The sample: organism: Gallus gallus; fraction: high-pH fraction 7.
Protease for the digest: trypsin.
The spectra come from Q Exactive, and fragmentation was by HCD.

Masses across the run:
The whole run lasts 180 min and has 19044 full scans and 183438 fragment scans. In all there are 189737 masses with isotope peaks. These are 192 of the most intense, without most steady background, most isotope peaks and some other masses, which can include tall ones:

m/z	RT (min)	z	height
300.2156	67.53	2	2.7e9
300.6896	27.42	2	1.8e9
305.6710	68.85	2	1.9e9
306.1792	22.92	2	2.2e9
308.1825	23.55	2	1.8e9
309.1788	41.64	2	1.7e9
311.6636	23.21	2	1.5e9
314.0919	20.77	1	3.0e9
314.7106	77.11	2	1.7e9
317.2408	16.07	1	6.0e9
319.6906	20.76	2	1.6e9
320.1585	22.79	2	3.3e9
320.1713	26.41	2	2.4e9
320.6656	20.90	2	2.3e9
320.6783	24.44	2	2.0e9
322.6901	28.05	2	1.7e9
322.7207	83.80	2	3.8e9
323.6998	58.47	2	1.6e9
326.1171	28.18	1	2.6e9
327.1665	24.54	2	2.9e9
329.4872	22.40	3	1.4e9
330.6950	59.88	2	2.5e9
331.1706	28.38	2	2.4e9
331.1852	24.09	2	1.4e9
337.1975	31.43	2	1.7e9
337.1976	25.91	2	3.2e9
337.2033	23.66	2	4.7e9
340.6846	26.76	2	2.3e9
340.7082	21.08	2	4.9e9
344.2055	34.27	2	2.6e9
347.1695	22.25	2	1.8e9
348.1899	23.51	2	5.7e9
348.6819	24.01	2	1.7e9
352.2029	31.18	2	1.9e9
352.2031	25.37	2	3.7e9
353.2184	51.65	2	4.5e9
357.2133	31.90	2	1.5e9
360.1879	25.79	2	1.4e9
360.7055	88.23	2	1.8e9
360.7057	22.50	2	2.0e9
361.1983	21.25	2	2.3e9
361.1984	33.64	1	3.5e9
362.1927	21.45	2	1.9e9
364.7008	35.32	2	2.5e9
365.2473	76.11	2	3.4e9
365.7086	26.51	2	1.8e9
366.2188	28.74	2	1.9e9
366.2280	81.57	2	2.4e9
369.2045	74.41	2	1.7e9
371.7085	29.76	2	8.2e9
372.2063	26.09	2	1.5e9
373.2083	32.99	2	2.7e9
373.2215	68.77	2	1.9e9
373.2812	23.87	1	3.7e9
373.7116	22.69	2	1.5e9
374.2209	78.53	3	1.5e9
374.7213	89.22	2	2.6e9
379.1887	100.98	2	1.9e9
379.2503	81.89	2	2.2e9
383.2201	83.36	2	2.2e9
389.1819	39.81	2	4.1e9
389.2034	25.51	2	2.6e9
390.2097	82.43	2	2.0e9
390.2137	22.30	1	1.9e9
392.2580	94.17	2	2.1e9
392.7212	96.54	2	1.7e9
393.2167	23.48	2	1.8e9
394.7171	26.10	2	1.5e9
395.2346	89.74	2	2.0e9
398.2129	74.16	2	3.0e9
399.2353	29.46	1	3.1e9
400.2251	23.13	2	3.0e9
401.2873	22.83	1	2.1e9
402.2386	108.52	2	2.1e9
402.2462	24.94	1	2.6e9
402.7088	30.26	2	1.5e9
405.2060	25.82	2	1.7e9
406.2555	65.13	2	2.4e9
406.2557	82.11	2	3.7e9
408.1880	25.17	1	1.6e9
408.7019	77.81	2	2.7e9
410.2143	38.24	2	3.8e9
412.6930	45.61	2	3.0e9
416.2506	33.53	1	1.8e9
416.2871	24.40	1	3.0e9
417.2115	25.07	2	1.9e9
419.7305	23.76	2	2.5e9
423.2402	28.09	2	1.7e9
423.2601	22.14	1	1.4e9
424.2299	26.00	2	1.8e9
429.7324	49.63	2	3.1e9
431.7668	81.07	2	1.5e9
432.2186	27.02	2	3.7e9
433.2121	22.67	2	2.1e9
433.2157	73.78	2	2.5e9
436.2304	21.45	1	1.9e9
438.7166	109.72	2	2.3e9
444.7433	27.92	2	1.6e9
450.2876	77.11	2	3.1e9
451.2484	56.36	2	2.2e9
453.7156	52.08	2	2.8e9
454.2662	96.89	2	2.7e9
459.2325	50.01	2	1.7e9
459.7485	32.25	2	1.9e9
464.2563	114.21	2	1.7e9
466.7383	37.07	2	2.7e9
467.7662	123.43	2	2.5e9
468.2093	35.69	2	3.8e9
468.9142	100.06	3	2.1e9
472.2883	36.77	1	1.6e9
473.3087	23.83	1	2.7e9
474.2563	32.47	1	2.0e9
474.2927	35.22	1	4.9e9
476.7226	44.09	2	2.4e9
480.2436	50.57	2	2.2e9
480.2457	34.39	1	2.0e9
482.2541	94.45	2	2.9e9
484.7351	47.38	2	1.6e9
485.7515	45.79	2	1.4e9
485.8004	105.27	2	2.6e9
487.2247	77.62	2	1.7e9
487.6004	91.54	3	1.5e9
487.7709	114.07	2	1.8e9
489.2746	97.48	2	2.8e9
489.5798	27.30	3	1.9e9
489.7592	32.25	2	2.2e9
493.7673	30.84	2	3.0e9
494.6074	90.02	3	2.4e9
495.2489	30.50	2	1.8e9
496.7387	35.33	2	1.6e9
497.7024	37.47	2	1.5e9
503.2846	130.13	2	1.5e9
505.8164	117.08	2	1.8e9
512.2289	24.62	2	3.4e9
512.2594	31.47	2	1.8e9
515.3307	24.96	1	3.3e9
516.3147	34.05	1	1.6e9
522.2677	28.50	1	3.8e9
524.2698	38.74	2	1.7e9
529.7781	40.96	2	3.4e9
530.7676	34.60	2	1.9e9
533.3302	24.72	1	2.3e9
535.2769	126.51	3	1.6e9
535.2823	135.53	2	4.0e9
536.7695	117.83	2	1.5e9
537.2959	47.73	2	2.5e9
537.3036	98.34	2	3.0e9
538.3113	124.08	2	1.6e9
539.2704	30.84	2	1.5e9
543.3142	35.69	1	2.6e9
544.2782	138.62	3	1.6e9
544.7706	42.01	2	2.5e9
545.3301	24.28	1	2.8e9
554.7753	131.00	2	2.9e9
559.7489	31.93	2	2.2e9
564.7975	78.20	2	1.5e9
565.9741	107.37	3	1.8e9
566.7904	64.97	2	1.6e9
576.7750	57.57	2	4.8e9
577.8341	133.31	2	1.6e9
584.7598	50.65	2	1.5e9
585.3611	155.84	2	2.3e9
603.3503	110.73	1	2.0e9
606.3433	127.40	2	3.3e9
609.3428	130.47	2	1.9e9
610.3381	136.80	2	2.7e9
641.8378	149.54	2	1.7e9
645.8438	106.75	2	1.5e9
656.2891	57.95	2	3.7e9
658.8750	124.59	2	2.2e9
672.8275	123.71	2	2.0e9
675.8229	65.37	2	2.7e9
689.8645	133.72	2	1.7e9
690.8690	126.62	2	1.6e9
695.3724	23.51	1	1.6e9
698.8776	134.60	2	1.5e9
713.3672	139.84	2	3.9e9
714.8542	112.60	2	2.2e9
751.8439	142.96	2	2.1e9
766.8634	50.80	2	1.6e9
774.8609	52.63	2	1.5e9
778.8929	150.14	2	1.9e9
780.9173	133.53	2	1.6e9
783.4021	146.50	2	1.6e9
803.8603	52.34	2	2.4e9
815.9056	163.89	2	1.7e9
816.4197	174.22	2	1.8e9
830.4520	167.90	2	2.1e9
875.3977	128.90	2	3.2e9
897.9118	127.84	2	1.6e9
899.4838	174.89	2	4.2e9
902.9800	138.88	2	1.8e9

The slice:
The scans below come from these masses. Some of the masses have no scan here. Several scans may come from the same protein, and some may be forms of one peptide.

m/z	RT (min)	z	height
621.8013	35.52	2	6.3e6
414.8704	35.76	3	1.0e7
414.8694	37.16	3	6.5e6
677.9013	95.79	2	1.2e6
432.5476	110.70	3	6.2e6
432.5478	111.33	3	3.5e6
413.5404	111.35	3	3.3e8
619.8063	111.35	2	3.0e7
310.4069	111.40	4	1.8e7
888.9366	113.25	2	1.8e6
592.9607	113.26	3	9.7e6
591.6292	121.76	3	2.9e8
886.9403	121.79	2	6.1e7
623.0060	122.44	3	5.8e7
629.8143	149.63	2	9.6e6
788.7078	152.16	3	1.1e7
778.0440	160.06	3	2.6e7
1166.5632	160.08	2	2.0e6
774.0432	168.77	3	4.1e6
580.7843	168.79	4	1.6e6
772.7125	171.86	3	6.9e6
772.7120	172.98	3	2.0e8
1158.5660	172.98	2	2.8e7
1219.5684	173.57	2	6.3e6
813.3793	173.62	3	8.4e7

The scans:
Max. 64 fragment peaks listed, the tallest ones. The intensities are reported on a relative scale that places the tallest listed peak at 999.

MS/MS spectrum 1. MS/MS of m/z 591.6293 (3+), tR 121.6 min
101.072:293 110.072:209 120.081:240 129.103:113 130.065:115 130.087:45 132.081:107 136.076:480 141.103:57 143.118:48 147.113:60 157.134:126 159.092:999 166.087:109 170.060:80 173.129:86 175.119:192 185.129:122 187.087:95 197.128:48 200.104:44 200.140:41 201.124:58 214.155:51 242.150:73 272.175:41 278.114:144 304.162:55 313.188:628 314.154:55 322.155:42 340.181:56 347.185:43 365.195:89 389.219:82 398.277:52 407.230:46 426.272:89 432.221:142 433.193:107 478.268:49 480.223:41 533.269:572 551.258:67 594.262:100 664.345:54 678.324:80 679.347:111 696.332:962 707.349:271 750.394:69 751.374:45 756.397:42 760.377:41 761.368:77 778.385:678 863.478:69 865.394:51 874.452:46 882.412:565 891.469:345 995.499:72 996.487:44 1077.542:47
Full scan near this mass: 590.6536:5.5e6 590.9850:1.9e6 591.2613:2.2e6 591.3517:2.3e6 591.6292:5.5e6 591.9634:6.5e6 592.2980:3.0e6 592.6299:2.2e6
Putative peptide: NLHGDGLALWYTQER - confident, 99%
Assigned peaks: imm(W) = 159.092 | y5 = 696.332 | b8 = 778.385 | y4 = 533.269 | y6 = 882.412 | imm(Y) = 136.076 | b9 = 891.469 | imm(Q) = 101.072 | b7 = 707.349 | imm(H) = 110.072 | y1 = 175.119 | y3 = 432.221 | internal LA-CO = 157.134 | internal LA = 185.129 | y6-NH3++ = 433.193 | b6 = 594.262 | b3 = 365.195 | y5-H2O = 678.324 | internal GLA = 242.150 | y7 = 995.499 | a8 = 750.394 | a9 = 863.478 | y2 = 304.162 | y6-NH3 = 865.394 | b10 = 1077.542 | b9-NH3 = 874.452 | b3-H2O = 347.185 | a2 = 200.140 | b8-H2O = 760.377

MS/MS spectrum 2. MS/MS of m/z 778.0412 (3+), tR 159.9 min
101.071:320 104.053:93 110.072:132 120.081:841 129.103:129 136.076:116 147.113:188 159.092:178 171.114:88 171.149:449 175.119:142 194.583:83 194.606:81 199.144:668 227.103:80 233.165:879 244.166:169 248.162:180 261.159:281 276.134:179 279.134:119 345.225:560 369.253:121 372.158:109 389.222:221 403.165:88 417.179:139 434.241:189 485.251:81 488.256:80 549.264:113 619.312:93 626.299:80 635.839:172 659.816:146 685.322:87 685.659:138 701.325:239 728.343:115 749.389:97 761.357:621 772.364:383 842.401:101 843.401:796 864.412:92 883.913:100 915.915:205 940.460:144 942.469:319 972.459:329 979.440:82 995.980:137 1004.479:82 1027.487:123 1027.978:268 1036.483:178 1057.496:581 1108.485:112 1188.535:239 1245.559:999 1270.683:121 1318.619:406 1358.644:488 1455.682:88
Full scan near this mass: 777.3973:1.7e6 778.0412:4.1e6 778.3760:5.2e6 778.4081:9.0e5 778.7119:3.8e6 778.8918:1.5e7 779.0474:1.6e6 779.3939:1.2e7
Putative peptide: LFQLM(+15.99)VEHPLEDDTVDWTK - confident, 99%
Assigned peaks: a2 = 233.165 | imm(F) = 120.081 | y11 = 1318.619 | precursor-NH3+++ = 772.364 | y16++ = 972.459 | imm(Q) = 101.071 | b2 = 261.159 | y17-NH3++ = 1027.978 | b3 = 389.222 | y15++ = 915.915 | y3 = 434.241 | y1 = 147.113 | y2 = 248.162 | internal FQ = 276.134 | y17++ = 1036.483 | imm(W) = 159.092 | y11++ = 659.816 | y16-CH4SO++ = 940.460 | imm(H) = 110.072 | y1-H2O = 129.103 | y17-H2O++ = 1027.487 | y12++ = 728.343 | y4 = 549.264 | y9 = 1108.485 | y14++ = 842.401 | b15-NH3++ = 883.913 | y6 = 749.389 | imm(M) = 104.053 | y7 = 864.412 | internal DWT = 403.165 | y12 = 1455.682 | y8 = 979.440 | internal QLM(+15.99)V = 488.256
Likely interfering peptide: VVIGMDVAASEFYR (2+, m/z 778.89): y1 = 175.119 | b2 = 199.144 | b4 = 369.253 | y3 = 485.251 | y5 = 701.325 | y7 = 843.401 | y8 = 942.469 | y9 = 1057.496 | y10 = 1188.535 | y11 = 1245.559 | y12 = 1358.644

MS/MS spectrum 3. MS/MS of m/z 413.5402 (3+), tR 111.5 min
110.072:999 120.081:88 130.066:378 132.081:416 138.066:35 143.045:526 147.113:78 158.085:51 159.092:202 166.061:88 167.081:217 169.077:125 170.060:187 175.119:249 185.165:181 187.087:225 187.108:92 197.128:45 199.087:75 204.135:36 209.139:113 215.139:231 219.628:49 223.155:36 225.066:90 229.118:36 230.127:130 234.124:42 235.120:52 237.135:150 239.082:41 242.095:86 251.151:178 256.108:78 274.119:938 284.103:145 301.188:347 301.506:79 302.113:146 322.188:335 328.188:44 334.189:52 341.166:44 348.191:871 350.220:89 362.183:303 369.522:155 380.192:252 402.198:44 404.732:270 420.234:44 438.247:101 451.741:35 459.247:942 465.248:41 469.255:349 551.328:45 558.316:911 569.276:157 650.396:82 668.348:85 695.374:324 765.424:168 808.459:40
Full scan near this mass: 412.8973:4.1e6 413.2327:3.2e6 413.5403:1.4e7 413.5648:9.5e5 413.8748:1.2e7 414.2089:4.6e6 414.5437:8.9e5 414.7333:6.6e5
Putative peptide: DWELHVHFR - confident, 99%
Assigned peaks: imm(H) = 110.072 | y3 = 459.247 | a2 = 274.119 | y4 = 558.316 | y5++ = 348.191 | y7++ = 469.255 | y2 = 322.188 | y5 = 695.374 | internal ELH-H2O = 362.183 | y6++ = 404.732 | internal ELH = 380.192 | y1 = 175.119 | imm(W) = 159.092 | internal LH = 251.151 | internal HV = 237.135 | b2 = 302.113 | b2-H2O = 284.103 | y3++ = 230.127 | internal HV-CO = 209.139 | internal LHV = 350.220 | imm(F) = 120.081 | y6 = 808.459 | internal LH-CO = 223.155

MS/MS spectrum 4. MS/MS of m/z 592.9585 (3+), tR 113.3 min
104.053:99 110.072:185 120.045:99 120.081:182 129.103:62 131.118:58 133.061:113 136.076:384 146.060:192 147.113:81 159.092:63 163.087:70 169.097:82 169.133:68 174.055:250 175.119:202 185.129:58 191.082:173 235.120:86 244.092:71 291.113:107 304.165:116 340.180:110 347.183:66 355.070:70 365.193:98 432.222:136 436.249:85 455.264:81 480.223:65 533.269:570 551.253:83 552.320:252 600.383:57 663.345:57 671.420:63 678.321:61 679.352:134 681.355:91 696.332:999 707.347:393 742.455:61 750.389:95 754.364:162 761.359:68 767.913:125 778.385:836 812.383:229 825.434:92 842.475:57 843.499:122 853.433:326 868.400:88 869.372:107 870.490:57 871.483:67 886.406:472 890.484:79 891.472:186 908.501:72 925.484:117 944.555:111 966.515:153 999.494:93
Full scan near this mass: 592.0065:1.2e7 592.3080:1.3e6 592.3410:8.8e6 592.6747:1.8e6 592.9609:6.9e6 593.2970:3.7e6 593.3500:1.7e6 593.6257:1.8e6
Relative to scan 1, this peptide measures about 3.99 Da heavier. Shared peaks include that scan's b7, b8, b9, y1, y2, y3, y4 and y5. Shifted by that mass: that scan's y6 to 886.406, y7 to 999.494.
Putative peptide: NLHGDGLALW(+3.99)YTQER - probable, 90%
Assigned peaks: y5 = 696.332 | b8 = 778.385 | y4 = 533.269 | y6 = 886.406 | b7 = 707.347 | imm(Y) = 136.076 | y1 = 175.119 | b9 = 891.472 | imm(H) = 110.072 | y3 = 432.222 | a7 = 679.352 | y2 = 304.165 | y6-NH3 = 869.372 | b3 = 365.193 | a8 = 750.389 | y7 = 999.494 | y6-H2O = 868.400 | b8-NH3 = 761.359 | b3-H2O = 347.183 | imm(W) = 159.092 | internal LA = 185.129

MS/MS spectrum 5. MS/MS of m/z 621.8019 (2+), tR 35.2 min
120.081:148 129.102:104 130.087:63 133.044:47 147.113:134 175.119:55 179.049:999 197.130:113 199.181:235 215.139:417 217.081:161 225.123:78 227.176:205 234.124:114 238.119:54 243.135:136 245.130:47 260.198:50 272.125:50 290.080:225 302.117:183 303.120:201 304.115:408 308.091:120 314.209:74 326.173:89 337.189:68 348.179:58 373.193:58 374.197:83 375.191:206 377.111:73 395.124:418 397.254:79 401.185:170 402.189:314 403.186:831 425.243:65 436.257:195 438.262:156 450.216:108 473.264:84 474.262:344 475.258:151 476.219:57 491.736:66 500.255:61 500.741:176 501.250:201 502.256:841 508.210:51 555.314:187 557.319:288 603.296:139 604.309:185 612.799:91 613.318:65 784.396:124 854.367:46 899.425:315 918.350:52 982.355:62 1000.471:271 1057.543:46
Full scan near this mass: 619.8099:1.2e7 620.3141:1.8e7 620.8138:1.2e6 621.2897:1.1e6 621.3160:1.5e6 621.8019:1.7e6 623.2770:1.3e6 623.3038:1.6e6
Putative peptide: ELTDGNSEHLK - confident, 99%
Assigned peaks: a2 = 215.139 | y8 = 899.425 | y9 = 1000.471 | y9++ = 500.741 | b2 = 243.135 | y1 = 147.113 | y7 = 784.396 | y8++ = 450.216 | y1-H2O = 129.102 | precursor-H2O++ = 612.799 | b3-H2O = 326.173 | y3 = 397.254 | b2-H2O = 225.123 | y9-H2O++ = 491.736 | y1-NH3 = 130.087 | y2 = 260.198

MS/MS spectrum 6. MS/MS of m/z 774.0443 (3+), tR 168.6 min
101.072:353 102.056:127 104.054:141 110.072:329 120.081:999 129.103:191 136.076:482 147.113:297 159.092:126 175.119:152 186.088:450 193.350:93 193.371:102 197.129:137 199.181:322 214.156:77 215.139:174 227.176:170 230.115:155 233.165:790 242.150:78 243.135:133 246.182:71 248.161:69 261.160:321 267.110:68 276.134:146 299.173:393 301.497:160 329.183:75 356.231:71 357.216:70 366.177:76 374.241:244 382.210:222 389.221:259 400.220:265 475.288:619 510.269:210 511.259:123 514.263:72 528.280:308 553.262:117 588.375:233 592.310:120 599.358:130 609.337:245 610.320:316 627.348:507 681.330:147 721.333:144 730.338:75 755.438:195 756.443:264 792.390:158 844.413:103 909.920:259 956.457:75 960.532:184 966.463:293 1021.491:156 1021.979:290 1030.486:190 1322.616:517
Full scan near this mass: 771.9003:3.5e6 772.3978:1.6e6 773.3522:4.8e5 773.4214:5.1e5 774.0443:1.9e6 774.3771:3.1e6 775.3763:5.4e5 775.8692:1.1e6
Putative peptide: LFQLMVEHPLEDDTVDW(+3.99)TK - possible, 40% or anything else - possible, 60%
Assigned peaks: imm(F) = 120.081 | a2 = 233.165 | y11 = 1322.616 | imm(Q) = 101.072 | imm(H) = 110.072 | b2 = 261.160 | y1 = 147.113 | y16++ = 966.463 | y17-NH3++ = 1021.979 | b3 = 389.221 | y15++ = 909.920 | y1-H2O = 129.103 | y17++ = 1030.486 | y17-H2O++ = 1021.491 | y12-H2O++ = 721.333 | imm(M) = 104.054 | imm(E) = 102.056 | imm(W) = 159.092 | y4 = 553.262 | internal VEH = 366.177 | y12++ = 730.338 | y2 = 248.161

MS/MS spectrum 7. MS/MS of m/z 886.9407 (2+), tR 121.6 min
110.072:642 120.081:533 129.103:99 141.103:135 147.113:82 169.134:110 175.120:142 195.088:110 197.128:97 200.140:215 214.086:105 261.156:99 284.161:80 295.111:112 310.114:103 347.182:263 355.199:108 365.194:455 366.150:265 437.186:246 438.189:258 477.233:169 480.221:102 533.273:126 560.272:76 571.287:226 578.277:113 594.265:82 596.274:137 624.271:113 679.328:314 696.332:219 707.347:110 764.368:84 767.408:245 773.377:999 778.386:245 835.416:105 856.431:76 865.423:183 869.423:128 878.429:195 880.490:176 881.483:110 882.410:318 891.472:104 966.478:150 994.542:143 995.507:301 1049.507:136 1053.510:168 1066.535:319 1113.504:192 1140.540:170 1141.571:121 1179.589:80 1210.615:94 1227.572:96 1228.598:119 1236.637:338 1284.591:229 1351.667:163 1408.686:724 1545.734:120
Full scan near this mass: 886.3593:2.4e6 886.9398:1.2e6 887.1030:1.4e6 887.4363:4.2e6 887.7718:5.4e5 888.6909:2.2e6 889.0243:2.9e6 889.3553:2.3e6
Same neutral mass as scan 1, in a different charge state and at about the same time. Recurring here: that scan's b7, b8, b9, y1, y4, y5, y6 and y7.
Putative peptide: NLHGDGLALWYTQER - confident, 99%
Assigned peaks: y13++ = 773.377 | y12 = 1408.686 | imm(H) = 110.072 | b3 = 365.194 | y10 = 1236.637 | y8 = 1066.535 | y6 = 882.410 | y7 = 995.507 | b3-H2O = 347.182 | b8 = 778.386 | y5 = 696.332 | a2 = 200.140 | precursor-NH3++ = 878.429 | y11 = 1351.667 | y1 = 175.120 | y8-NH3 = 1049.507 | y4 = 533.273 | y13 = 1545.734 | internal HG = 195.088 | b7 = 707.347 | b9 = 891.472 | internal HGD = 310.114 | y13-H2O++ = 764.368 | b6 = 594.265

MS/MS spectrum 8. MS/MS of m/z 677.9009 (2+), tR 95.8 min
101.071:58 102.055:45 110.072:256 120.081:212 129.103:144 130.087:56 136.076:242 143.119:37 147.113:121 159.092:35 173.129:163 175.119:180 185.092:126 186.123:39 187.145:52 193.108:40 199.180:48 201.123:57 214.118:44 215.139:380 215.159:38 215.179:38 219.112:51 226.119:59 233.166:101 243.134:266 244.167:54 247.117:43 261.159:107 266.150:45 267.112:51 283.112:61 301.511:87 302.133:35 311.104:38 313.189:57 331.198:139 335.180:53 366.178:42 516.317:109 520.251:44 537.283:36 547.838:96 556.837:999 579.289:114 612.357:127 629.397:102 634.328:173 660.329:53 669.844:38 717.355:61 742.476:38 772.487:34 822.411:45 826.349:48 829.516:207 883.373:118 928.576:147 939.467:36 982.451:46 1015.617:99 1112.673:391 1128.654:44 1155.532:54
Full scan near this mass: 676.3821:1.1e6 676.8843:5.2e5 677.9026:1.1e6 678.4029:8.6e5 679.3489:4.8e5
Putative peptide: IEPSVSLLK(+57.02)SPK - probable, 90%
Assigned peaks: y10++ = 556.837 | y10 = 1112.673 | a2 = 215.139 | b2 = 243.134 | y7 = 829.516 | internal SL-CO = 173.129 | y8 = 928.576 | y1-H2O = 129.103 | y3 = 331.198 | y11-H2O++ = 612.357 | internal PS = 185.092 | y1 = 147.113 | y4 = 516.317 | y5 = 629.397 | y9 = 1015.617 | y10-H2O++ = 547.838 | y3-H2O = 313.189 | internal SL = 201.123 | y1-NH3 = 130.087 | y2 = 244.167 | imm(E) = 102.055 | y6 = 742.476

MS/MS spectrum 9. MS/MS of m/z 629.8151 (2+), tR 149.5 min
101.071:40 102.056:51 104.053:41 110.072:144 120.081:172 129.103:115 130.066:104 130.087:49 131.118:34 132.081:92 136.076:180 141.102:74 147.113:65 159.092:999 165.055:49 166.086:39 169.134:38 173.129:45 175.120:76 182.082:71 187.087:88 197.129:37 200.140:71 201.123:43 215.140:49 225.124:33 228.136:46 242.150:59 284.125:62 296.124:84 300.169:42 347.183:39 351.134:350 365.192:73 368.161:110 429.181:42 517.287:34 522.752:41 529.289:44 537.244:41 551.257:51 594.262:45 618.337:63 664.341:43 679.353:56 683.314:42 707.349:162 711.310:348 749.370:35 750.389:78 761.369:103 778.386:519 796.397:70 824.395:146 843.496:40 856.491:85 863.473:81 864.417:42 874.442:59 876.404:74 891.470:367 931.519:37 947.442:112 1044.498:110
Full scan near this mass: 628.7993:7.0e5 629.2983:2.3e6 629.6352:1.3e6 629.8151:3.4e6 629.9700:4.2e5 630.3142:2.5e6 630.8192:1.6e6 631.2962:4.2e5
Relative to scan 1, the neutral mass is about 514.25 Da lighter. The peaks in common include scan 1's b3, b6, b7, b8 and b9. Moved by the same mass: scan 1's y5 to 182.082 (y1 here), y6 to 368.161 (y2 here).
Putative peptide: NLHGDGLALWY - confident, 98%
Assigned peaks: imm(W) = 159.092 | b8 = 778.386 | b9 = 891.470 | imm(Y) = 136.076 | b7 = 707.349 | imm(H) = 110.072 | y2 = 368.161 | a9 = 863.473 | a8 = 750.389 | b3 = 365.192 | y1 = 182.082 | a2 = 200.140 | internal GLA = 242.150 | b9-NH3 = 874.442 | a7 = 679.353 | b2 = 228.136 | b6 = 594.262 | internal LW = 300.169 | b5 = 537.244 | b3-H2O = 347.183

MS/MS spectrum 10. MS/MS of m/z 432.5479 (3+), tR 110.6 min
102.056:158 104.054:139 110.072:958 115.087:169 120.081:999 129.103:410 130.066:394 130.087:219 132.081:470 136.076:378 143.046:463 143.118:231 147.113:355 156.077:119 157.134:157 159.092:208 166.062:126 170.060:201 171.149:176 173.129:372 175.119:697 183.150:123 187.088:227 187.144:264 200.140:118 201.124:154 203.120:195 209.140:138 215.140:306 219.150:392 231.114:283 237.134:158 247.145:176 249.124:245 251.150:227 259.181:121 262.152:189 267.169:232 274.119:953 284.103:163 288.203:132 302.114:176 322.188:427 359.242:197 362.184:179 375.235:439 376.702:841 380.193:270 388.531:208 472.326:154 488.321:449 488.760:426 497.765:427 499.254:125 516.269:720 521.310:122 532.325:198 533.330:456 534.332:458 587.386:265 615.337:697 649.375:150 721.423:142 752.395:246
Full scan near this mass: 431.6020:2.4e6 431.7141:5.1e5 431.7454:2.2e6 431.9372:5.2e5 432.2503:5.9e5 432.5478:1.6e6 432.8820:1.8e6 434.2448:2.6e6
Against scan 3, this peptide measures about 57.02 Da heavier. Shared peaks include scan 3's b2, y1 and y2. Shifted by that mass, divided by the ion's charge: that scan's y3 to 516.269, y4 to 615.337, y5 to 752.395, y5++ to 376.702, y7++ to 497.765.
Putative peptide: DWELHVH(+57.02)FR - probable, 90%
Assigned peaks: imm(F) = 120.081 | imm(H) = 110.072 | a2 = 274.119 | y5++ = 376.702 | y3 = 516.269 | y4 = 615.337 | y1 = 175.119 | y2 = 322.188 | y7++ = 497.765 | y7-H2O++ = 488.760 | internal ELH = 380.193 | y5 = 752.395 | imm(W) = 159.092 | internal ELH-H2O = 362.184 | b2 = 302.114 | b2-H2O = 284.103 | imm(E) = 102.056

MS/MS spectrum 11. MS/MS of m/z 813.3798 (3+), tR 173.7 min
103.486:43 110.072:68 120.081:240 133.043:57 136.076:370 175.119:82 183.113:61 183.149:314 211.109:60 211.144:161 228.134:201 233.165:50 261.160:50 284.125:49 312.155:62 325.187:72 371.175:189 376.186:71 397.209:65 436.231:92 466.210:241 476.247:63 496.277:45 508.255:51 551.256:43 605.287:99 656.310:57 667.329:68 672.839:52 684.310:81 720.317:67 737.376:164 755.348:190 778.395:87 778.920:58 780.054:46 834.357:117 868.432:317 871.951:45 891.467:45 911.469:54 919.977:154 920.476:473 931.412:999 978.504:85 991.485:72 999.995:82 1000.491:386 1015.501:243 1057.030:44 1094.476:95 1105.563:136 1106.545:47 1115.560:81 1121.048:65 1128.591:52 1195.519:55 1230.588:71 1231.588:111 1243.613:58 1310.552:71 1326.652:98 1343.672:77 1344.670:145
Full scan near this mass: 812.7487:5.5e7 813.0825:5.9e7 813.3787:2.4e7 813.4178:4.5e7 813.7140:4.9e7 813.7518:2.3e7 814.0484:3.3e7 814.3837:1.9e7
Putative peptide: DNFHGLAIFLDTYPNDEATER - confident, 99%
Assigned peaks: y8 = 931.412 | imm(Y) = 136.076 | b8 = 868.432 | b9 = 1015.501 | y8++ = 466.210 | imm(F) = 120.081 | b7 = 755.348 | b12 = 1344.670 | y7 = 834.357 | y5 = 605.287 | b12-H2O = 1326.652 | y9 = 1094.476 | y1 = 175.119 | b6 = 684.310 | y11 = 1310.552 | internal FLD = 376.186 | imm(H) = 110.072 | y6 = 720.317 | y4 = 476.247 | b11 = 1243.613 | y10 = 1195.519 | b12++ = 672.839 | b10 = 1128.591 | b9++ = 508.255 | internal IF = 261.160 | internal IF-CO = 233.165
Likely interfering peptide: INPIC(+57.02)PADLVIDHSIQVDFNR (3+, m/z 812.75): b2 = 228.134 | b3 = 325.187 | y3 = 436.231 | y4 = 551.256 | y7 = 891.467 | y8 = 978.504 | y9 = 1115.560 | y10 = 1230.588 | y11 = 1343.672

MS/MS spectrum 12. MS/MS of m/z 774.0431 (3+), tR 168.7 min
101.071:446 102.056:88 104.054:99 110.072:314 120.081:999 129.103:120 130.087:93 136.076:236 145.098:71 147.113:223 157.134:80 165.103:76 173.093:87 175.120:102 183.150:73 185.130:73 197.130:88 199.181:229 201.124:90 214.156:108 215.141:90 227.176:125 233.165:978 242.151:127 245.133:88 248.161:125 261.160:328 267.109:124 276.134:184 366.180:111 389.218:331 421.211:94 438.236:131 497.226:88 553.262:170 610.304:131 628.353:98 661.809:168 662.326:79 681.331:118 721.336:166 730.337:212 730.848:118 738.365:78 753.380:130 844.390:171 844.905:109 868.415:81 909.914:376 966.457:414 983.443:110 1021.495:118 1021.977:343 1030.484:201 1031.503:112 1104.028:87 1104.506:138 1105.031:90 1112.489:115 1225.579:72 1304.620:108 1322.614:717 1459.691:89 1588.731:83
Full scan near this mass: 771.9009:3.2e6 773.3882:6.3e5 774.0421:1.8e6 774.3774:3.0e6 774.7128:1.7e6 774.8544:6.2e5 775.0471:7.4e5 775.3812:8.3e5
Relative to scan 2, this peptide measures about 11.99 Da lighter. Shared peaks include that scan's b2, b3, y1 and y2. Moved by the same mass, divided by the ion's charge: that scan's y15++ to 909.914, y16++ to 966.457, y17++ to 1030.484.
Putative peptide: LFQLMVEHPLEDDTVDW(+3.99)TK - probable, 90%
Assigned peaks: imm(F) = 120.081 | a2 = 233.165 | y11 = 1322.614 | imm(Q) = 101.071 | y16++ = 966.457 | y15++ = 909.914 | y17-NH3++ = 1021.977 | b3 = 389.218 | b2 = 261.160 | imm(H) = 110.072 | y1 = 147.113 | y12++ = 730.337 | y17++ = 1030.484 | internal FQ = 276.134 | y14++ = 844.390 | y4 = 553.262 | y11++ = 661.809 | y12-H2O++ = 721.336 | y3 = 438.236 | y6 = 753.380 | internal QL = 242.151 | y2 = 248.161 | internal EH = 267.109 | y1-H2O = 129.103 | y17-H2O++ = 1021.495 | y9 = 1112.489 | internal VEH = 366.180 | y8 = 983.443 | y11-H2O = 1304.620 | internal QL-CO = 214.156 | imm(M) = 104.054 | y3-NH3 = 421.211 | y1-NH3 = 130.087 | internal TV = 201.124 | y12 = 1459.691 | internal LM = 245.133 | imm(E) = 102.056 | y18++ = 1104.028 | y13 = 1588.731 | y7 = 868.415 | y10 = 1225.579

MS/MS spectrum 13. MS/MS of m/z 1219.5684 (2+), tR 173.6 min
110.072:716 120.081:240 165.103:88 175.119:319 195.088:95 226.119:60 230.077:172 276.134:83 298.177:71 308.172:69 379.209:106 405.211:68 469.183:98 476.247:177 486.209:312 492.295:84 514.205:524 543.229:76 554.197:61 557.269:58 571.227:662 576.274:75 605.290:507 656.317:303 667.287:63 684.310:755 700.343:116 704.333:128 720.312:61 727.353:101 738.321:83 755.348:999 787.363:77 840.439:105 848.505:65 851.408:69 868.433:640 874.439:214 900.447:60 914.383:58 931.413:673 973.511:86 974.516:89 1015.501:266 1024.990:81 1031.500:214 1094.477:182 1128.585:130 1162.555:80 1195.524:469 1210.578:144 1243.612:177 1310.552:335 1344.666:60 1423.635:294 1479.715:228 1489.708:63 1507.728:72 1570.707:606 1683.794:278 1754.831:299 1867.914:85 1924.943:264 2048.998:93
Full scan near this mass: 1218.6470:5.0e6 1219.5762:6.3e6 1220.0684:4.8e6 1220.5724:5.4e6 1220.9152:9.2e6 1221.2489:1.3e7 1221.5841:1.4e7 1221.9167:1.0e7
The same neutral mass as scan 11, at another charge and at about the same time. Recurring here: scan 11's y1, y4, y5, y6, y8, y9, y10 and y11.
Putative peptide: DNFHGLAIFLDTYPNDEATER - confident, 99%
Assigned peaks: b7 = 755.348 | b6 = 684.310 | imm(H) = 110.072 | y8 = 931.413 | b5 = 571.227 | b8 = 868.433 | y13 = 1570.707 | b4 = 514.205 | y5 = 605.290 | y10 = 1195.524 | y11 = 1310.552 | y1 = 175.119 | a4 = 486.209 | a6 = 656.317 | y15 = 1754.831 | y12 = 1423.635 | y14 = 1683.794 | b9 = 1015.501 | y17 = 1924.943 | imm(F) = 120.081 | y18++ = 1031.500 | y9 = 1094.477 | y4 = 476.247 | b11 = 1243.612 | b2 = 230.077 | b10 = 1128.585 | internal HGLA = 379.209 | a8 = 840.439 | a7 = 727.353 | internal HG = 195.088 | y16 = 1867.914 | b7-NH3 = 738.321 | a5 = 543.229 | b13 = 1507.728 | internal HGL = 308.172 | b8-NH3 = 851.408 | y3 = 405.211 | b6-NH3 = 667.287 | b13-H2O = 1489.708 | b5-NH3 = 554.197 | y6 = 720.312 | b12 = 1344.666 | y8-NH3 = 914.383

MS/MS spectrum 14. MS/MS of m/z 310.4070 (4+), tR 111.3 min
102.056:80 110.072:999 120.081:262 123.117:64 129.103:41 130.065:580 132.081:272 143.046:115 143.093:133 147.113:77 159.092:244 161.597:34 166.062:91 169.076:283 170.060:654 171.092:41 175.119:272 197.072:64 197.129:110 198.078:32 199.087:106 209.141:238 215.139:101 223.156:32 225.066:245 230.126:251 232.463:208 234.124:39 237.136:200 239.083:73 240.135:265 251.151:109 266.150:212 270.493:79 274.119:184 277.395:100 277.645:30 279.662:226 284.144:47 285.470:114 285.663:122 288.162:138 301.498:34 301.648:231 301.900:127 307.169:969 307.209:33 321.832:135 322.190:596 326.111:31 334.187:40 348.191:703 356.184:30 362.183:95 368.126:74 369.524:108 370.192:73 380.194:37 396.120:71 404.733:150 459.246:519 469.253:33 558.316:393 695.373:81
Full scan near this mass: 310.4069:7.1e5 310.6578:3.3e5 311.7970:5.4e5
Same neutral mass as scan 3, at another charge and at about the same time. Shared peaks include that scan's y2, y3, y3++, y4, y5, y5++, y6++ and y7++.
Putative peptide: DWELHVHFR - confident, 99%
Assigned peaks: imm(H) = 110.072 | y5++ = 348.191 | y2 = 322.190 | y3 = 459.246 | y4 = 558.316 | y1 = 175.119 | imm(F) = 120.081 | y3++ = 230.126 | imm(W) = 159.092 | internal HV-CO = 209.141 | y4++ = 279.662 | y5+++ = 232.463 | internal HV = 237.136 | a2 = 274.119 | y6++ = 404.733 | internal LH = 251.151 | internal ELH-H2O = 362.183 | y5 = 695.373 | imm(E) = 102.056 | internal ELH = 380.194 | y2++ = 161.597 | y7++ = 469.253 | internal LH-CO = 223.156

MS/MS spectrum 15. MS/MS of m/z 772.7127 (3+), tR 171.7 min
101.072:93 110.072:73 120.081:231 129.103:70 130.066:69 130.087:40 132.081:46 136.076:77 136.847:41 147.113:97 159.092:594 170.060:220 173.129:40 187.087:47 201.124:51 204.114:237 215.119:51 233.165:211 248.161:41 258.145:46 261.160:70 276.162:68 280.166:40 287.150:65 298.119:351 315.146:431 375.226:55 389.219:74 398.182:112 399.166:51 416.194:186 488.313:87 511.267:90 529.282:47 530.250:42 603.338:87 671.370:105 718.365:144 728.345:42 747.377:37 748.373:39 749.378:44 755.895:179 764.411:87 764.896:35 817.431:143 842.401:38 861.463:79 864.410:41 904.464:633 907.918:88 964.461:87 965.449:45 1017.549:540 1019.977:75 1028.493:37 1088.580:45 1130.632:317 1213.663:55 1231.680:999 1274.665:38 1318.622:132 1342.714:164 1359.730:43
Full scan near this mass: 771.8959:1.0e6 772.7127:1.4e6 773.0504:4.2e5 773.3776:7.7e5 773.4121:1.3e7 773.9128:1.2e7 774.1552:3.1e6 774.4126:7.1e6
Relative to scan 12, this peptide measures about 3.99 Da lighter. Recurring here: that scan's b2, b3, y1 and y2. Moved by the same mass, divided by the ion's charge: that scan's y6 to 749.378, y7 to 864.410, y11 to 1318.622, y12++ to 728.345, y14++ to 842.401.
Putative peptide: LFQLMVEHPLEDDTVDWTK - confident, 99%
Assigned peaks: imm(W) = 159.092 | imm(F) = 120.081 | a2 = 233.165 | y11 = 1318.622 | y1 = 147.113 | imm(Q) = 101.072 | y15++ = 907.918 | y16++ = 964.461 | b7 = 861.463 | y17-NH3++ = 1019.977 | b3 = 389.219 | imm(H) = 110.072 | b2 = 261.160 | y1-H2O = 129.103 | y6 = 749.378 | y12++ = 728.345 | y2 = 248.161 | y7 = 864.410 | y1-NH3 = 130.087 | y14++ = 842.401 | y17++ = 1028.493

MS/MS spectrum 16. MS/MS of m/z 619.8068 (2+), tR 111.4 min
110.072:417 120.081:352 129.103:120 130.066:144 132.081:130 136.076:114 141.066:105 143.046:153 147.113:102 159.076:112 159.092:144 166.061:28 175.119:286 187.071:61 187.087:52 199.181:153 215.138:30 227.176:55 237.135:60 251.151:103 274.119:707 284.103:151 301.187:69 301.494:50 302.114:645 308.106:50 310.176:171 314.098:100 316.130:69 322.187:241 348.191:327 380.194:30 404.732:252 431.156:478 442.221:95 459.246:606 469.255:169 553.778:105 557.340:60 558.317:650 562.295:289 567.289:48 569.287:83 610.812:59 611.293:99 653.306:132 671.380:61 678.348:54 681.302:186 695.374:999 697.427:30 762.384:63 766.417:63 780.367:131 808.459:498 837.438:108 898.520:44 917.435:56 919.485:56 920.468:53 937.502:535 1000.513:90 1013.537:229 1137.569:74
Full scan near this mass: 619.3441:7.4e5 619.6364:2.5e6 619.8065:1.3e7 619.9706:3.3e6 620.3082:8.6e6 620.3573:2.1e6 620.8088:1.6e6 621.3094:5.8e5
The same neutral mass as scan 14, in a different charge state and at about the same time. The peaks in common include scan 14's y1, y2, y3, y4, y5, y5++, y6++ and y7++.
Putative peptide: DWELHVHFR - confident, 99%
Assigned peaks: y5 = 695.374 | a2 = 274.119 | y4 = 558.317 | b2 = 302.114 | y3 = 459.246 | y7 = 937.502 | y6 = 808.459 | b3 = 431.156 | imm(H) = 110.072 | imm(F) = 120.081 | y5++ = 348.191 | y8++ = 562.295 | y1 = 175.119 | y6++ = 404.732 | y2 = 322.187 | b5 = 681.302 | y7++ = 469.255 | b2-H2O = 284.103 | imm(W) = 159.092 | a5 = 653.306 | b6 = 780.367 | y8-NH3++ = 553.778 | internal LH = 251.151 | precursor-NH3++ = 611.293 | y3-NH3 = 442.221 | internal WE = 316.130 | internal HV = 237.135 | y7-H2O = 919.485 | b7 = 917.435 | y5-NH3 = 678.348 | y7-NH3 = 920.468 | internal ELH = 380.194

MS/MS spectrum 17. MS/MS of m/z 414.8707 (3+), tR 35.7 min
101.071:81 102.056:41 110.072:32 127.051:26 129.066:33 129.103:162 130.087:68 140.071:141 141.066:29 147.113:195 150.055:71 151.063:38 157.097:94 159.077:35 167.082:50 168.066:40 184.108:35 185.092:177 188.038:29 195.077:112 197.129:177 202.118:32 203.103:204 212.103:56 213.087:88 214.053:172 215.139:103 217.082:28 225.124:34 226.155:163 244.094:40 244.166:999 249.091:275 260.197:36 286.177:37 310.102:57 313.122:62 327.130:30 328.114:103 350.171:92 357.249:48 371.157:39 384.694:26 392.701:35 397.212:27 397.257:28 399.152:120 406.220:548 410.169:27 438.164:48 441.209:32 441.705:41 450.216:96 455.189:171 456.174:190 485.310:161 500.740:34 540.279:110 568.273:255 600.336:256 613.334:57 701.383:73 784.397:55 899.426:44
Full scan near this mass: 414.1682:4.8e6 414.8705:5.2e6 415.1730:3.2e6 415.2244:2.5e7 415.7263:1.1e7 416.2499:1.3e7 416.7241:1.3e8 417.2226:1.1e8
Same neutral mass as scan 5, in a different charge state and at about the same time. Shared peaks include that scan's y1, y2, y3, y7, y8, y8++ and y9++.
Putative peptide: ELTDGNSEHLK - probable, 90%
Assigned peaks: y1 = 147.113 | y1-H2O = 129.103 | a2 = 215.139 | y8++ = 450.216 | y1-NH3 = 130.087 | y5 = 613.334 | y7 = 784.397 | y8 = 899.426 | y8-NH3++ = 441.705 | a1 = 102.056 | y2 = 260.197 | y7++ = 392.701 | b2-H2O = 225.124 | y9++ = 500.740 | y8-H2O++ = 441.209 | imm(H) = 110.072 | y3 = 397.257

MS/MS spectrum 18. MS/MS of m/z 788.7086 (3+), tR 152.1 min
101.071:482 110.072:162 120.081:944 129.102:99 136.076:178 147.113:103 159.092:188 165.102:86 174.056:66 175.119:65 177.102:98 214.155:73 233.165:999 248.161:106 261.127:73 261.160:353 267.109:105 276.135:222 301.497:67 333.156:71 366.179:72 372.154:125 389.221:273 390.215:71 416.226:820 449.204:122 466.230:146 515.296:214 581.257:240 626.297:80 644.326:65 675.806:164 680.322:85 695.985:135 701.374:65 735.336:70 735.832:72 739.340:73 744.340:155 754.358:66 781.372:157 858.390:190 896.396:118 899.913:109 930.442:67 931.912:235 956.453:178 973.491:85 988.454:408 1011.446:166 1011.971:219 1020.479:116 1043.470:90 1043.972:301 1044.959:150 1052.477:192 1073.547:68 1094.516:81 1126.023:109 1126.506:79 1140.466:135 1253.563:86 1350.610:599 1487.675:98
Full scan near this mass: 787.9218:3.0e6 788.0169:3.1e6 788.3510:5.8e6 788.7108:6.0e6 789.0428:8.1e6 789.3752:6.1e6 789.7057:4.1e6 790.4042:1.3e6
Compared with scan 2, this peptide measures about 32.00 Da heavier. Recurring here: scan 2's b2, b3, y1 and y2. Moved by the same mass, divided by the ion's charge: scan 2's y4 to 581.257, y7 to 896.396, y9 to 1140.466, y11 to 1350.610, y11++ to 675.806.
Putative peptide: LFQLM(+15.99)VEHPLEDDTVDW(+31.99)TK - probable, 90%
Assigned peaks: a2 = 233.165 | imm(F) = 120.081 | y11 = 1350.610 | imm(Q) = 101.071 | y16++ = 988.454 | b2 = 261.160 | y17-NH3++ = 1043.972 | b3 = 389.221 | y4 = 581.257 | y15++ = 931.912 | internal FQ = 276.135 | y17++ = 1052.477 | y14++ = 858.390 | imm(W) = 159.092 | y16-CH4SO++ = 956.453 | y11++ = 675.806 | imm(H) = 110.072 | y6 = 781.372 | y12++ = 744.340 | y3 = 466.230 | y9 = 1140.466 | y3-NH3 = 449.204 | y7 = 896.396 | y17-CH4SO++ = 1020.479 | y15-CH4SO++ = 899.913 | y18++ = 1126.023 | y2 = 248.161 | internal EH = 267.109 | y1 = 147.113 | y1-H2O = 129.102 | y12 = 1487.675 | y17-H2O++ = 1043.470 | y10 = 1253.563 | y5 = 680.322 | b9-NH3 = 1094.516 | internal LM(+15.99) = 261.127 | y12-NH3++ = 735.832 | internal VEH = 366.179 | y12-H2O++ = 735.336

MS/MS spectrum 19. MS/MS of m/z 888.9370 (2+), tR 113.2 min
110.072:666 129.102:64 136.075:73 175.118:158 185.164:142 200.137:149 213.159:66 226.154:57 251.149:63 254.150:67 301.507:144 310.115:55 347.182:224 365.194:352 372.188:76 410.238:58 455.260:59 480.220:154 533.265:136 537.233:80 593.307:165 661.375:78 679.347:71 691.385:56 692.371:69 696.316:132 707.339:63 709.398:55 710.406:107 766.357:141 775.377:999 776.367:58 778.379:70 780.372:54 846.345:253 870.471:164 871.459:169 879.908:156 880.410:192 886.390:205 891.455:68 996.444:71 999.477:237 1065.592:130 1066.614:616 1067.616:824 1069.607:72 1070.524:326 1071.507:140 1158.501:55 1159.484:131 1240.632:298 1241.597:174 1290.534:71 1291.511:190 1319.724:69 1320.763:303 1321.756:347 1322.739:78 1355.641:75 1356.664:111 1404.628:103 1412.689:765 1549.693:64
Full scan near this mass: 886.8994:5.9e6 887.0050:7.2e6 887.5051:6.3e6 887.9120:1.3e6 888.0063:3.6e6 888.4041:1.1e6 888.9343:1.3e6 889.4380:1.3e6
Same neutral mass as scan 4, at another charge and at about the same time. Shared peaks include that scan's b7, b8, b9, y1, y4, y5, y6 and y7.
Putative peptide: NLHGDGLALW(+3.99)YTQER - probable, 90%
Assigned peaks: y13++ = 775.377 | y12 = 1412.689 | imm(H) = 110.072 | b3 = 365.194 | y8 = 1070.524 | y10 = 1240.632 | y7 = 999.477 | b3-H2O = 347.182 | y6 = 886.390 | precursor-NH3++ = 880.410 | y1 = 175.118 | a2 = 200.137 | y13-H2O++ = 766.357 | y4 = 533.265 | y5 = 696.316 | b5 = 537.233 | y11 = 1355.641 | imm(Y) = 136.075 | a7 = 679.347 | b8 = 778.379 | b9 = 891.455 | internal LH = 251.149 | b7 = 707.339 | internal HGD = 310.115

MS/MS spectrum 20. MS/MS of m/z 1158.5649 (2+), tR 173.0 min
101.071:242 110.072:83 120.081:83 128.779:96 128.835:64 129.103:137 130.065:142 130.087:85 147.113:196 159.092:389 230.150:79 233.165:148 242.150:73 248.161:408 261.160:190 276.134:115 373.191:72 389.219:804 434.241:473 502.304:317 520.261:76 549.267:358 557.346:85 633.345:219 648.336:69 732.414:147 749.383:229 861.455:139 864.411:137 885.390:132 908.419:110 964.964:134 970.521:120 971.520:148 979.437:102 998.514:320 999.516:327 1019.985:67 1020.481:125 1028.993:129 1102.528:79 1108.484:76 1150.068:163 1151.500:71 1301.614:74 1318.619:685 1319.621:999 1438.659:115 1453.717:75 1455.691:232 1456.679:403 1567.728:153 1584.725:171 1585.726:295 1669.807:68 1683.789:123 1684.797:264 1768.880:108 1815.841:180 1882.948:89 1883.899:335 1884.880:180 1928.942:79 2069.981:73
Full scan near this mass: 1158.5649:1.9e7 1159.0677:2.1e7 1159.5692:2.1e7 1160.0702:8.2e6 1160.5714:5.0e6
Same neutral mass as scan 15, in a different charge state. Recurring here: scan 15's b2, b3, b7, y1, y2, y6, y7 and y11.
Putative peptide: LFQLMVEHPLEDDTVDWTK - confident, 99%
Assigned peaks: y11 isotope = 1319.621 | b3 = 389.219 | y11 = 1318.619 | y3 = 434.241 | y2 = 248.161 | imm(W) = 159.092 | y4 = 549.267 | b8 isotope = 999.516 | b8 = 998.514 | b4 = 502.304 | y13 isotope = 1585.726 | imm(Q) = 101.071 | y12 = 1455.691 | y6 = 749.383 | b5 = 633.345 | y1 = 147.113 | b2 = 261.160 | y13 = 1584.725 | a2 = 233.165 | b6 = 732.414 | b7 = 861.455 | y7 = 864.411 | y1-H2O = 129.103 | y17-NH3++ isotope = 1020.481 | y14 = 1683.789 | a8 = 970.521 | y12-NH3 = 1438.659 | internal FQ = 276.134 | y8 = 979.437 | y1-NH3 = 130.087 | imm(H) = 110.072 | imm(F) = 120.081 | y2-H2O = 230.150 | internal FQLM = 520.261 | y9 = 1108.484 | internal QL = 242.150 | internal QLM = 373.191 | y5 = 648.336 | y17-NH3++ = 1019.985

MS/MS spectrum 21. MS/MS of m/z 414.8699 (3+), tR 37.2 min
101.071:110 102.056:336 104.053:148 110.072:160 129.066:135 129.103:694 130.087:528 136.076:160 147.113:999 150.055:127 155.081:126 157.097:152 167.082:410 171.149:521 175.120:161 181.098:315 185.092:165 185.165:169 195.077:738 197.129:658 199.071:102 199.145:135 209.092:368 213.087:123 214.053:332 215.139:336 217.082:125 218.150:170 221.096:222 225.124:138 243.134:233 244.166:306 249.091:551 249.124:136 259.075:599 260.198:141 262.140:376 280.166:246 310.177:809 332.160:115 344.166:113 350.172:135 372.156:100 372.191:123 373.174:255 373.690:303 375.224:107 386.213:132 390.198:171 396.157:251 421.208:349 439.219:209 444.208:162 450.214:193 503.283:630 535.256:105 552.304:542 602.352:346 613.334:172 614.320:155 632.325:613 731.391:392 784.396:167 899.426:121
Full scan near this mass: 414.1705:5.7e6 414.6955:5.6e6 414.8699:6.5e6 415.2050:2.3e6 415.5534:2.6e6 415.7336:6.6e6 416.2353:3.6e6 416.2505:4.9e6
The same neutral mass as scan 5, in a different charge state, but 2 min later. Recurring here: scan 5's b2, y1, y2, y7, y8 and y8++.
Putative peptide: ELTDGNSEHLK - confident, 99%
Assigned peaks: y1 = 147.113 | y1-H2O = 129.103 | y1-NH3 = 130.087 | a1 = 102.056 | a2 = 215.139 | b2 = 243.134 | y8++ = 450.214 | y5 = 613.334 | y7 = 784.396 | imm(H) = 110.072 | y2 = 260.198 | b2-H2O = 225.124 | y8 = 899.426

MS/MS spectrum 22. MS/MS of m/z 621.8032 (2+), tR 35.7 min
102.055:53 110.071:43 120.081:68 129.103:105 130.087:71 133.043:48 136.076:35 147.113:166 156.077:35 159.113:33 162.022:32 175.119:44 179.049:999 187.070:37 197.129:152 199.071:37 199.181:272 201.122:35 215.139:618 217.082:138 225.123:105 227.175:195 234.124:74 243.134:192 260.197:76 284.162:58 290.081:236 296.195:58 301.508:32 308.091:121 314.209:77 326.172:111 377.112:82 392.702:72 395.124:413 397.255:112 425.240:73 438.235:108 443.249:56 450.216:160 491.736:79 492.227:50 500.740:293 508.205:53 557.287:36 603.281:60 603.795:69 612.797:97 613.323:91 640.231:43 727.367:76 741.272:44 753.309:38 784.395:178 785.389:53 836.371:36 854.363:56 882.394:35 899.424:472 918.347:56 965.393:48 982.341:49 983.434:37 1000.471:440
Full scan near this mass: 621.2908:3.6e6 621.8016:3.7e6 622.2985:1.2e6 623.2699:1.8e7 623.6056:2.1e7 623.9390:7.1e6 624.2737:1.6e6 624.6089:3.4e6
The same neutral mass as scan 17, at another charge and at about the same time. Shared peaks include scan 17's y1, y2, y3, y7, y7++, y8, y8++ and y9++.
Putative peptide: ELTDGNSEHLK - confident, 99%
Assigned peaks: a2 = 215.139 | y8 = 899.424 | y9 = 1000.471 | y9++ = 500.740 | b2 = 243.134 | y7 = 784.395 | y1 = 147.113 | y8++ = 450.216 | internal TD = 217.082 | y3 = 397.255 | b3-H2O = 326.172 | y1-H2O = 129.103 | b2-H2O = 225.123 | precursor-H2O++ = 612.797 | y9-H2O++ = 491.736 | y2 = 260.197 | y6 = 727.367 | y7++ = 392.702 | y1-NH3 = 130.087 | a1 = 102.055 | y9-NH3++ = 492.227 | b9-H2O = 965.393 | imm(H) = 110.071 | internal TD-H2O = 199.071 | y10++ = 557.287 | y8-NH3 = 882.394

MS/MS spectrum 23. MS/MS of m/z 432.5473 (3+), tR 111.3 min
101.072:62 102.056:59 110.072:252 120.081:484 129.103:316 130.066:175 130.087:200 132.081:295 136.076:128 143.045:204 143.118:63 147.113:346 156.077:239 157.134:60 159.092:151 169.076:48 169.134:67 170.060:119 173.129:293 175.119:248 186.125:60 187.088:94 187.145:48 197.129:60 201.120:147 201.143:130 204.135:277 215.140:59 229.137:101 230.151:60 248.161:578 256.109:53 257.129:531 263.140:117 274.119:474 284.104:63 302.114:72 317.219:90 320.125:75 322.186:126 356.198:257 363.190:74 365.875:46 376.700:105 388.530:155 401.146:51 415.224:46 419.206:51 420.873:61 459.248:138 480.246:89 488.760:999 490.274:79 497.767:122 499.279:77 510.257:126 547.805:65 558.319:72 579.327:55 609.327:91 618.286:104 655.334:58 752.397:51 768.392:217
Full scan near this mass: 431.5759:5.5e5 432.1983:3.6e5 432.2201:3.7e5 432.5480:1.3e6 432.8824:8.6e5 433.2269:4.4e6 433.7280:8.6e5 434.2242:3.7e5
Same precursor as scan 10. A modification may sit on another residue here, which would move the fragments between the two sites. Shared peaks include that scan's b2, y1, y2, y5, y5++ and y7++.
Putative peptide: DWELH(+57.02)VHFR - probable, 90%
Assigned peaks: y7-H2O++ = 488.760 | imm(F) = 120.081 | a2 = 274.119 | imm(H) = 110.072 | y1 = 175.119 | imm(W) = 159.092 | y3 = 459.248 | y2 = 322.186 | y7++ = 497.767 | y5++ = 376.700 | y4 = 558.319 | b2 = 302.114 | b2-H2O = 284.104 | imm(E) = 102.056 | y5 = 752.397

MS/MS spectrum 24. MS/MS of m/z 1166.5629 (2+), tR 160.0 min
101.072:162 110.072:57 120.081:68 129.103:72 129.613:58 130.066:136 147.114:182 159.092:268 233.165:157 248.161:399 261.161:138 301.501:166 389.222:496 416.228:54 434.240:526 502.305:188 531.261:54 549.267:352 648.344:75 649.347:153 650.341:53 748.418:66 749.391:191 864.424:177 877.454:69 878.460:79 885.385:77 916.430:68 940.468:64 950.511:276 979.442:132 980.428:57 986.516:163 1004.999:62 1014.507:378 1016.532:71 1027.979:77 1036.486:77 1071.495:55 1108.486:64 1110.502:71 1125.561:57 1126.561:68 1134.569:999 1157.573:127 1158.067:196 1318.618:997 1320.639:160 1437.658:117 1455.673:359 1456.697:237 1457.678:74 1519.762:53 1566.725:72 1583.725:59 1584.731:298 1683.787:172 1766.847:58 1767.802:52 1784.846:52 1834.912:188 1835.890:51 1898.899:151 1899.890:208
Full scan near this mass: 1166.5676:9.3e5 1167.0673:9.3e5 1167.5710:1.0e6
The same neutral mass as scan 2, at another charge and at about the same time. The peaks in common include that scan's y4, y6, y7, y8, y9, y11, y12 and y17++.
Putative peptide: LFQLM(+15.99)VEHPLEDDTVDWTK - confident, 99%
Assigned peaks: precursor-CH4SO++ = 1134.569 | y11 = 1318.618 | y3 = 434.240 | b3 = 389.222 | y2 = 248.161 | b8 = 1014.507 | y12 = 1455.673 | y4 = 549.267 | y13 = 1584.731 | b8-CH4SO = 950.511 | imm(W) = 159.092 | b16 isotope = 1899.890 | precursor-NH3++ = 1158.067 | y6 = 749.391 | b4 = 502.305 | y1 = 147.114 | y7 = 864.424 | y14 = 1683.787 | a8 = 986.516 | imm(Q) = 101.072 | a2 = 233.165 | b5 = 649.347 | b16 = 1898.899 | b2 = 261.161 | y8 = 979.442 | precursor-H2O++ = 1157.573 | y12-H2O = 1437.658 | y17-NH3++ = 1027.979 | y17++ = 1036.486 | y5 = 648.344 | b13-NH3 = 1566.725 | y1-H2O = 129.103 | b7 = 877.454 | imm(F) = 120.081 | b6 = 748.418 | y9 = 1108.486 | b13 = 1583.725 | b15-NH3 = 1766.847 | imm(H) = 110.072 | y3-H2O = 416.228 | y4-H2O = 531.261

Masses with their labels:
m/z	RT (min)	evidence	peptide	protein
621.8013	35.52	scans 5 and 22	ELTDGNSEHLK	LMAN2
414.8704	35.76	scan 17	ELTDGNSEHLK	LMAN2
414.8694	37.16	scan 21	ELTDGNSEHLK	LMAN2
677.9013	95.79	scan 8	IEPSVSLLK(+57.02)SPK	LMAN2
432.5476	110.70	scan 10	DWELHVH(+57.02)FR	LMAN2
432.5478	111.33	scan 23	DWELH(+57.02)VHFR	LMAN2
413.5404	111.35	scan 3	DWELHVHFR	LMAN2
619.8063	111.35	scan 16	DWELHVHFR	LMAN2
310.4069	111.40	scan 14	DWELHVHFR	LMAN2
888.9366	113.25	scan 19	NLHGDGLALW(+3.99)YTQER	LMAN2
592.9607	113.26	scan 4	NLHGDGLALW(+3.99)YTQER	LMAN2
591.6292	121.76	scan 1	NLHGDGLALWYTQER	LMAN2
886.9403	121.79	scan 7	NLHGDGLALWYTQER	LMAN2
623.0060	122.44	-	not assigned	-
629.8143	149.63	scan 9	NLHGDGLALWY	LMAN2 (or a close relative)
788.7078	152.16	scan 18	LFQLM(+15.99)VEHPLEDDTVDW(+31.99)TK	LMAN2
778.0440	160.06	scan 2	LFQLM(+15.99)VEHPLEDDTVDWTK	LMAN2
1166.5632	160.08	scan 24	LFQLM(+15.99)VEHPLEDDTVDWTK	LMAN2
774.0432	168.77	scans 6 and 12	LFQLMVEHPLEDDTVDW(+3.99)TK	LMAN2
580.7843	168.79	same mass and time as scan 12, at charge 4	LFQLMVEHPLEDDTVDW(+3.99)TK	LMAN2
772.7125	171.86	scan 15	LFQLMVEHPLEDDTVDWTK	LMAN2
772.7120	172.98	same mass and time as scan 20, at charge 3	LFQLMVEHPLEDDTVDWTK	LMAN2
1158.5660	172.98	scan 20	LFQLMVEHPLEDDTVDWTK	LMAN2
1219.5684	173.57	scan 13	DNFHGLAIFLDTYPNDEATER	LMAN2
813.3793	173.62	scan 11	DNFHGLAIFLDTYPNDEATER	LMAN2

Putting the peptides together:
- Scans 1, 2, 3, 4, 5, 7, 8, 9, 10, 11, 12, 13, 14, 15, 16, 17, 18, 19, 20, 21, 22, 23 and 24: 7 peptides of Lectin, mannose binding 2 (LMAN2, A0A8V0Y7G8). These scans cover residues 26-36, 92-100, 108-122, 133-153 and 254-284 of its 327 residues. 1 of the peptides could also come from a close relative. Scan 6 may belong here too.